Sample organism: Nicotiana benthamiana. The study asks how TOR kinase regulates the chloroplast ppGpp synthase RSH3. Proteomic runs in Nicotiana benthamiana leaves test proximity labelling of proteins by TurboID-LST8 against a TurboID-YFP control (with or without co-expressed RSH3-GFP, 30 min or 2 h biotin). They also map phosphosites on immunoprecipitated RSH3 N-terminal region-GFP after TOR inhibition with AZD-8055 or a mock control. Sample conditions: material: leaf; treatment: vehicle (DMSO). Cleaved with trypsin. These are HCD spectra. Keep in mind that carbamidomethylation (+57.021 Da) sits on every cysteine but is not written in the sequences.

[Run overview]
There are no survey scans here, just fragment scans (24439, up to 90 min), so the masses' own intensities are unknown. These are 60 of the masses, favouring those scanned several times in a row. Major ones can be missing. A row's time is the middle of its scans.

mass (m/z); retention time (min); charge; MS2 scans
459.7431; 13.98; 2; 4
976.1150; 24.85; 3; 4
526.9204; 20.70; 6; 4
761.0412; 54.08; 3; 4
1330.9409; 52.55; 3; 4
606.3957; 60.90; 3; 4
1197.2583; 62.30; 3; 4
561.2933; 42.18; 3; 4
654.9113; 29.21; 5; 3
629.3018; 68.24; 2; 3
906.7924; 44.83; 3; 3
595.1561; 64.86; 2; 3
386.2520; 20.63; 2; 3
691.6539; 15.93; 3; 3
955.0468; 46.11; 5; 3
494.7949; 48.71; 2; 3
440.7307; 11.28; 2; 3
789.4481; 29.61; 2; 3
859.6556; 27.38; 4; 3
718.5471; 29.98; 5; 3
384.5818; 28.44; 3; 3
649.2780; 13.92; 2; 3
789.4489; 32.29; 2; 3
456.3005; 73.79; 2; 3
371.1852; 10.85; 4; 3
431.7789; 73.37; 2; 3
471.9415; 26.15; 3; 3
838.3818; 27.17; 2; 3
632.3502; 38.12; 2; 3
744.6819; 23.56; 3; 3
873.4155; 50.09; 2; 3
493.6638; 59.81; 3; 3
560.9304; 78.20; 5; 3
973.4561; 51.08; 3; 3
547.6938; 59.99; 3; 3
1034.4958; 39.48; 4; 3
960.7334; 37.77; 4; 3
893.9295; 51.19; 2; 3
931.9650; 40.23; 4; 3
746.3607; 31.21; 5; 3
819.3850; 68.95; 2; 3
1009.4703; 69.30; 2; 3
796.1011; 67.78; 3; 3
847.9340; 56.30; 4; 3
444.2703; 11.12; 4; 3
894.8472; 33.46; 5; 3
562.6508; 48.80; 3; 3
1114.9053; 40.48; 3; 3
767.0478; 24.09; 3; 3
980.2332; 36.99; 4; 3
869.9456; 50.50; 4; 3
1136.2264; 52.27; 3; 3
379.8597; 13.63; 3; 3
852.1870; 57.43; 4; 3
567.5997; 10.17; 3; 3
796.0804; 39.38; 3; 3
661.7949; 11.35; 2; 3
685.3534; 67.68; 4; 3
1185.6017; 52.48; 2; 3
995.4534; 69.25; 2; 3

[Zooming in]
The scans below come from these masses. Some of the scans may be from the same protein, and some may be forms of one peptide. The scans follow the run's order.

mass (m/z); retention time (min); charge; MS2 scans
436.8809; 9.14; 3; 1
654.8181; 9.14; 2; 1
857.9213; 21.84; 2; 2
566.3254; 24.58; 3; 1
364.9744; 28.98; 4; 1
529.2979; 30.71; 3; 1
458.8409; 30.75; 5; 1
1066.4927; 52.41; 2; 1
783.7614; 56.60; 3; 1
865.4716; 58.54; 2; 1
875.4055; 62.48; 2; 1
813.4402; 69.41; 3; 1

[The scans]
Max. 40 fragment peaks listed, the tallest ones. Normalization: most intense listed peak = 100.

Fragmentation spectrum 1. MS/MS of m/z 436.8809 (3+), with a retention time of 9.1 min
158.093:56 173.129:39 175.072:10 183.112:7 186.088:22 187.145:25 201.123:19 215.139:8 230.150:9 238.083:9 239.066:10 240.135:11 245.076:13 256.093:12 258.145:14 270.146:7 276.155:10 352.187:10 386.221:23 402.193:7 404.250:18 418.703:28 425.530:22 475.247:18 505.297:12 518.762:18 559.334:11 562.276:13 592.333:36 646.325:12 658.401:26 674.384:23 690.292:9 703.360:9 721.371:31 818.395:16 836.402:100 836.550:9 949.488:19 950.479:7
Assigned peaks: y2 +EK (276.155) | y3 +K (404.250) | y4 +T (505.297) | y5 +S (592.333) | y6 +E (721.371) | y7 +D (836.402) | y7²⁺ (418.703) | y8 +I (949.488) | y8²⁺ (475.247) | y9²⁺ +S (518.762) | y10²⁺ +S (562.276) | b2 +NA (186.088) | y2-H2O (258.145) | y6-H2O (703.360) | y6-H2O²⁺ (352.187) | y7-H2O (818.395) | b3-NH3 (256.093) | a2 (158.093) | internal SI-CO (173.129) | internal SS (175.072) | internal SI-H2O (183.112) | internal SI (201.123) | internal TK (230.150) | internal DE (245.076)
Candidate peptides:
1) NASSIDESTKEK - confident, 99%

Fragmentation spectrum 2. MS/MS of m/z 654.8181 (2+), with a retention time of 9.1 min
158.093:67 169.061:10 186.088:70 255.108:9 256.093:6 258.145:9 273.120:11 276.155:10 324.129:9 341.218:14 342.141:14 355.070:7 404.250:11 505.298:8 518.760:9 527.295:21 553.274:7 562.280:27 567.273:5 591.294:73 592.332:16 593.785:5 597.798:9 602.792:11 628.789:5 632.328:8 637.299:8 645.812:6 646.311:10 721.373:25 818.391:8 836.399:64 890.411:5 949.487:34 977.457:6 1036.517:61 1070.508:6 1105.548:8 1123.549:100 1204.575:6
Same neutral mass as scan 1, in a different charge state and at about the same time. Shared peaks include scan 1's y3, y4, y5, y6, y7, y8, y9²⁺ and y10²⁺.
Assigned peaks: y2 +EK (276.155) | y3 +K (404.250) | y4 +T (505.298) | y5 +S (592.332) | y6 +E (721.373) | y7 +D (836.399) | y8 +I (949.487) | y9 +S (1036.517) | y9²⁺ (518.760) | y10 +S (1123.549) | y10²⁺ (562.280) | y11²⁺ +A (597.798) | b2 +NA (186.088) | b3 +S (273.120) | y2-H2O (258.145) | y7-H2O (818.391) | y10-H2O (1105.548) | y10-H2O²⁺ (553.274) | b2-NH3 (169.061) | b3-H2O (255.108) | b3-NH3 (256.093) | b4-H2O (342.141) | a2 (158.093) | prec-H2O²⁺ (645.812) | prec-NH3²⁺ (646.311)
Candidate peptides:
1) NASSIDESTKEK - confident, 99%

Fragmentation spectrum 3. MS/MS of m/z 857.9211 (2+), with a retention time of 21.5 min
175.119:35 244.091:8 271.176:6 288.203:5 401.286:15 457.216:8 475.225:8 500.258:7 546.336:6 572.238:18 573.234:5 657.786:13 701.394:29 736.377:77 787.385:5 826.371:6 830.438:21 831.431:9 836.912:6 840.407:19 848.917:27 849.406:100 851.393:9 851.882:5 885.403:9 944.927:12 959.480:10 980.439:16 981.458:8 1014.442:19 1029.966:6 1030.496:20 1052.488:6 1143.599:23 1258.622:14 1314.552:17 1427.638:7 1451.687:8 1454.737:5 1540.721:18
Assigned peaks: y1 +R (175.119) | y2 +L (288.203) | y3 +L (401.286) | y8 (959.480) | b12 (1314.552) | b12²⁺ (657.786) | b13 +L (1427.638) | b14 +L (1540.721) | y2-NH3 (271.176) | prec-H2O²⁺ (848.917) | prec-NH3²⁺ (849.406) | internal NE (244.091)
Candidate peptides:
1) GQADDIRNEADELLR - fairly confident, 85%

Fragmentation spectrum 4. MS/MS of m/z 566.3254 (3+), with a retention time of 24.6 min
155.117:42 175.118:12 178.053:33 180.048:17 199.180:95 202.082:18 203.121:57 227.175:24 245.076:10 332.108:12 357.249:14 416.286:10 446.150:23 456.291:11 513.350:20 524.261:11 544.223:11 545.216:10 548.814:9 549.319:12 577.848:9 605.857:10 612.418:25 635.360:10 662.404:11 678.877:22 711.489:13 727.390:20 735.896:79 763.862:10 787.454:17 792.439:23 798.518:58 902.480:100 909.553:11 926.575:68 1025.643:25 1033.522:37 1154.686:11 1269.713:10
Assigned peaks: y3 +PIK (357.249) | y4 +R (513.350) | y5 +V (612.418) | y6 +V (711.489) | y7 +S (798.518) | y8 +Q (926.575) | y9 +V (1025.643) | y10 +E (1154.686) | y10²⁺ (577.848) | y11 +D (1269.713) | y11²⁺ (635.360) | y12²⁺ +S (678.877) | y13²⁺ +N (735.896) | y14²⁺ +I (792.439) | b2 +II (227.175) | y8-NH3 (909.553) | y13-NH3²⁺ (727.390) | a2 (199.180) | internal NS (202.082) | internal DE (245.076) | internal SDE (332.108) | internal NSDE (446.150)
Candidate peptides:
1) IINSDEVQSVVRPIK - confident, 99%

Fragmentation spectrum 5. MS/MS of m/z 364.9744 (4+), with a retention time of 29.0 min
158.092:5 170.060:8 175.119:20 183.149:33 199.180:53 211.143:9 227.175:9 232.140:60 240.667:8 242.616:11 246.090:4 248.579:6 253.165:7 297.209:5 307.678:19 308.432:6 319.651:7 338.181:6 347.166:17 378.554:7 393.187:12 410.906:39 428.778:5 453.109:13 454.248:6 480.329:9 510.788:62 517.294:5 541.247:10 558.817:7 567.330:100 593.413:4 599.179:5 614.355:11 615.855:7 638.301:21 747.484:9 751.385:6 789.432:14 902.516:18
Assigned peaks: y1 +R (175.119) | y2 +G (232.140) | y3 +D (347.166) | y4²⁺ +H (242.616) | y5 +G (541.247) | y6 +P (638.301) | y6²⁺ (319.651) | y7 +I (751.385) | y8²⁺ +R (454.248) | y9²⁺ +L (510.788) | y10²⁺ +L (567.330) | y10³⁺ (378.554) | y11²⁺ +P (615.855) | y11³⁺ (410.906) | y11⁴⁺ (308.432) | b2 +LL (227.175) | y1-NH3 (158.092) | y10-NH3²⁺ (558.817) | a2 (199.180) | internal LP-CO (183.149) | internal LP (211.143) | internal PLLR (480.329) | internal PLLRI (593.413)
Candidate peptides:
1) LLPLLRIPGHDGR - confident, 99%

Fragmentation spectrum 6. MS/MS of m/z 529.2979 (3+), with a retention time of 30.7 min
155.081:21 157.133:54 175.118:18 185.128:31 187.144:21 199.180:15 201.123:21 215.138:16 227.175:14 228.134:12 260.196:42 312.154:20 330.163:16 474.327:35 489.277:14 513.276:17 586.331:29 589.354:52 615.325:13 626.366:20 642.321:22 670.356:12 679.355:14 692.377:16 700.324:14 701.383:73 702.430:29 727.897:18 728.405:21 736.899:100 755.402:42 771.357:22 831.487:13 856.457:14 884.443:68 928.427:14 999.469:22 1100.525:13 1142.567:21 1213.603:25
Assigned peaks: y2 +IK (260.196) | y3²⁺ +L (187.144) | y4 +T (474.327) | y5 +D (589.354) | y7 +EL (831.487) | y12²⁺ (701.383) | y13²⁺ +A (736.899) | b2 +LA (185.128) | b6 (626.366) | b7 +E (755.402) | b8 +E (884.443) | b11 +LDT (1213.603) | y12-H2O²⁺ (692.377) | y13-H2O²⁺ (727.897) | a2 (157.133) | internal LI-CO (199.180) | internal TL (215.138) | internal LI (227.175) | internal LDT-H2O (312.154) | internal LDT (330.163) | y13-H2O²⁺ 13C (728.405)
Candidate peptides:
1) LAIRGDEELDTLIK - confident, 99%

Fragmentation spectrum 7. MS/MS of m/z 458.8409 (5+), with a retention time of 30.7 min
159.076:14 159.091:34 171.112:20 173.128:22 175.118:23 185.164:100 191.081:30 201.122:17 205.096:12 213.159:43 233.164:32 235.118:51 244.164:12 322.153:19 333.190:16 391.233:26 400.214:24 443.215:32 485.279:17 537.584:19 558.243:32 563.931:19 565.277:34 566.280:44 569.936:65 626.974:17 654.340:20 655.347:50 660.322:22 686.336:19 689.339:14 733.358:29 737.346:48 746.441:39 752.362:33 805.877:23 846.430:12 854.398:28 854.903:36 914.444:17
Assigned peaks: y1 +R (175.118) | y3 +HM (443.215) | y4 +D (558.243) | y5 +K (686.336) | y6²⁺ +L (400.214) | y7 +D (914.444) | y12²⁺ (737.346) | y13²⁺ +H (805.877) | y13³⁺ (537.584) | y14²⁺ +P (854.398) | y14³⁺ (569.936) | y17³⁺ +TGL (660.322) | b2 +VL (213.159) | a2 (185.164) | internal TG (159.076) | internal GL (171.112) | internal VT-CO (173.128) | internal VT (201.122) | internal PH (235.118) | imm W (159.091) | y14²⁺ 13C (854.903)
Candidate peptides:
1) VLVTGLPHSASWQDLKDHMR - confident, 99%

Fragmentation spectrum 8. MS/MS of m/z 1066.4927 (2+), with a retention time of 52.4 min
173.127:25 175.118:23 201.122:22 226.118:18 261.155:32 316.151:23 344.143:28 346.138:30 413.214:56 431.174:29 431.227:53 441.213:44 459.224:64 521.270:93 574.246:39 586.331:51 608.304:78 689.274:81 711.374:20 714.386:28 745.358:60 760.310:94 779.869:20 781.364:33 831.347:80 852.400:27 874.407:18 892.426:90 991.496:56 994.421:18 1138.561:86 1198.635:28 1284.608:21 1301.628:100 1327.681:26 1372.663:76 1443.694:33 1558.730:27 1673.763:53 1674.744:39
Assigned peaks: y2 +NK (261.155) | y4 +PY (521.270) | y5 +S (608.304) | y6 +H (745.358) | y7 +F (892.426) | y8 +V (991.496) | y9 +F (1138.561) | y10 +Y (1301.628) | y11 +A (1372.663) | y12 +A (1443.694) | y13 +D (1558.730) | y13²⁺ (779.869) | y14 +D (1673.763) | b3 +(-17.03)-QFS (346.138) | b4 +I (459.224) | b5 +D (574.246) | b6 +D (689.274) | b7 +A (760.310) | b8 +A (831.347) | b9 +Y (994.421) | y7-H2O (874.407) | y10-NH3 (1284.608) | b4-H2O (441.213) | a4 (431.227) | internal SI-CO (173.127) | internal SI (201.122) | internal SID (316.151) | internal IDD (344.143) | internal SIDD (431.174)
Candidate peptides:
1) (-17.03)-QFSIDDAAYFVFHSPYNK - confident, 99%

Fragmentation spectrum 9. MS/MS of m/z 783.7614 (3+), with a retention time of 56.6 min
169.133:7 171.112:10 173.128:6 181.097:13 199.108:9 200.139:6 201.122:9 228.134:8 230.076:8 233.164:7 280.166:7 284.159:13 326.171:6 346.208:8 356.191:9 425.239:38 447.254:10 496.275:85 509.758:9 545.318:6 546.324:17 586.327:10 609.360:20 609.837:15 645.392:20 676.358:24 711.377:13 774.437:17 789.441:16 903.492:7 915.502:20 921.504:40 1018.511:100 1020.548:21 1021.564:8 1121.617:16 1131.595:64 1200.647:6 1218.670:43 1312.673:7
Assigned peaks: y4 (346.208) | y5 +T (447.254) | y6 +V (546.324) | y7 +V (645.392) | y8 +E (774.437) | y9 +F (921.504) | y11 +TV (1121.617) | y12 +P (1218.670) | y12²⁺ (609.837) | b4 (545.318) | b5 +M (676.358) | b6 +I (789.441) | b7 +N (903.492) | b8 +D (1018.511) | b8²⁺ (509.758) | b9 +L (1131.595) | y2-H2O (200.139) | y2-NH3 (201.122) | b11-NH3 (1312.673) | internal PT-CO (171.112) | internal PT-H2O (181.097) | internal PT (199.108) | internal IN (228.134) | internal ND (230.076) | internal DLP (326.171)
Candidate peptides:
1) RLFQMINDLPTVFEVVTGAAK - confident, 99%

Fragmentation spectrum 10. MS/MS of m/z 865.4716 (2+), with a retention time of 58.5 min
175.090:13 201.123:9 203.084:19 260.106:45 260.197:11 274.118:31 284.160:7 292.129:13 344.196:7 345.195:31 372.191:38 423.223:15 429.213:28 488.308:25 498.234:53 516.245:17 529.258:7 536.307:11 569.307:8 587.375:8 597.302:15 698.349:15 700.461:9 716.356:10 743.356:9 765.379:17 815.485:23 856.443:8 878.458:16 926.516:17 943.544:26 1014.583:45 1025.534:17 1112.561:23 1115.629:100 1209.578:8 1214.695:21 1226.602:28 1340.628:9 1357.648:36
Assigned peaks: y2 +IK (260.197) | y4 +DI (488.308) | y5 +V (587.375) | y6 +L (700.461) | y7 +D (815.485) | y8 +Q (943.544) | y9 +A (1014.583) | y10 +T (1115.629) | y11 +V (1214.695) | b3 +(-17.03)-QIF (372.191) | b4 +G (429.213) | b5 +S (516.245) | b7 +VT (716.356) | b13 (1357.648) | y8-NH3 (926.516) | b5-H2O (498.234) | b6-H2O (597.302) | b7-H2O (698.349) | b13-NH3 (1340.628) | a3 (344.196) | internal VT (201.123) | internal FGS-H2O (274.118) | internal FGS (292.129)
Candidate peptides:
1) (-17.03)-QIFGSVTAQDLVDIIK - confident, 99%
Probably co-isolated: AMGIMNSFINDIFEK, 2+, precursor 865.42. Ions: b2 (203.084) | b3 (260.106) | y3 (423.223) | y4 (536.307) | y6 (765.379) | y7 (878.458) | y8 (1025.534) | y9 (1112.561) | y10 (1226.602)

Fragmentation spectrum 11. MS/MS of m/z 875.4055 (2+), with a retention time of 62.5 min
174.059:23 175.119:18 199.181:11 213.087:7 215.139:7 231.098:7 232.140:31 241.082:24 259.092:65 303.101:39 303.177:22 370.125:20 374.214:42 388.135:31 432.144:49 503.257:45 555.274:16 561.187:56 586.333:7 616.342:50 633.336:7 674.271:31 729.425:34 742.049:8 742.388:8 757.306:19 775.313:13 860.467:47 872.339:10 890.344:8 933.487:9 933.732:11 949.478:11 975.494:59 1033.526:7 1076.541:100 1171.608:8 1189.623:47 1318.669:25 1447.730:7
Assigned peaks: y1 +R (175.119) | y2 +G (232.140) | y3 +A (303.177) | y4 +A (374.214) | y5 +E (503.257) | y6 +L (616.342) | y7 +L (729.425) | y8 +M (860.467) | y9 +D (975.494) | y10 +T (1076.541) | y11 +L (1189.623) | y12 +E (1318.669) | b1 +(+42.01)-M (174.059) | b2 +E (303.101) | b3 +E (432.144) | b4 +E (561.187) | b5 +L (674.271) | b6 +T (775.313) | b7 +D (890.344) | y11-H2O (1171.608) | b6-H2O (757.306) | b7-H2O (872.339) | internal LT (215.139) | internal EE-CO (231.098) | internal EE-H2O (241.082) | internal EE (259.092) | internal EEE-H2O (370.125) | internal EEE (388.135)
Candidate peptides:
1) (+42.01)-MEEELTDMLLEAAGR - confident, 99%

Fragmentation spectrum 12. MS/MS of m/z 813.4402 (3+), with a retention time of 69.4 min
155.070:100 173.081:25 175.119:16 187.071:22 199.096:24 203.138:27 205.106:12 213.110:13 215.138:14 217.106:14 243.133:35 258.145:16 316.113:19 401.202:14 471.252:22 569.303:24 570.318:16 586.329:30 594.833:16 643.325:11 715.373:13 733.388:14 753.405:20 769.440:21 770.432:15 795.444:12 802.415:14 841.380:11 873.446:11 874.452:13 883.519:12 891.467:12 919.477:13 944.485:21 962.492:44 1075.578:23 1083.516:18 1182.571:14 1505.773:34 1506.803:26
Assigned peaks: y2 +LA (203.138) | b6 (471.252) | b7 +V (570.318) | b8 +Y (733.388) | b10 +SA (891.467) | b11 +A (962.492) | b12 +I (1075.578) | b8-H2O (715.373) | b9-H2O (802.415) | b10-H2O (873.446) | b11-H2O (944.485) | internal TAEV (401.202)
Candidate peptides:
1) VGATAAVYSAAILEYLTAEVLELA - fairly confident, 90%

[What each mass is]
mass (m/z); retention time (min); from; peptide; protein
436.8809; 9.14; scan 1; NASSIDESTKEK; NbHMGS1a
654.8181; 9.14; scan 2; NASSIDESTKEK; NbHMGS1a
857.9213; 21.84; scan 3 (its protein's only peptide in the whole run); GQADDIRNEADELLR; ATP-dependent Clp protease proteolytic subunit (A0A1U7YPS2) (rests on one peptide)
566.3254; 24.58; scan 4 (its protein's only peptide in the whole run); IINSDEVQSVVRPIK; 60S ribosomal protein L4-1-like (A0A1U7YQQ1) (rests on one peptide)
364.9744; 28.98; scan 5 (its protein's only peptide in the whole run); LLPLLRIPGHDGR; Manganese-dependent ADP-ribose/CDP-alcohol diphosphatase (A0A1S4CBF2) (rests on one peptide)
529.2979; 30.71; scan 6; LAIRGDEELDTLIK; Histone H2A (A0A1U7VCM2)
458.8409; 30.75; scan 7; VLVTGLPHSASWQDLKDHMR; Serine/arginine-rich-splicing factor SR34-like isoform X1 (A0A1U7Y5Q7)
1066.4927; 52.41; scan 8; (-17.03)-QFSIDDAAYFVFHSPYNK; NbHMGS1a
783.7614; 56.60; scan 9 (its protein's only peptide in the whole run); RLFQMINDLPTVFEVVTGAAK; PHD finger protein ALFIN-LIKE (A0A1U7YDM0) (rests on one peptide)
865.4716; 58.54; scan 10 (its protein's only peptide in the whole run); (-17.03)-QIFGSVTAQDLVDIIK; Large ribosomal subunit protein bL9c (A0A1S4APJ0) (rests on one peptide)
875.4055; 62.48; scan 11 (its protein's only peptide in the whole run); (+42.01)-MEEELTDMLLEAAGR; LOW QUALITY PROTEIN: pre-mRNA-splicing factor CWC22 homolog (A0A1U7VFM6) (rests on one peptide)
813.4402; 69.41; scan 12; VGATAAVYSAAILEYLTAEVLELA; Histone H2A (A0A1U7VCM2)

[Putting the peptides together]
- Scans 1, 2 and 8: 2 peptides of Hydroxymethylglutaryl-CoA synthase (NbHMGS1a, A0A0H5AWB2, Nicotiana benthamiana). These scans cover residues 238-255 and 272-283 of its 462 residues.
- Scans 6 and 12: 2 peptides of Histone H2A (LOC104217304, A0A1U7VCM2, Nicotiana sylvestris). These scans cover residues 62-85 and 104-117 of its 140 residues.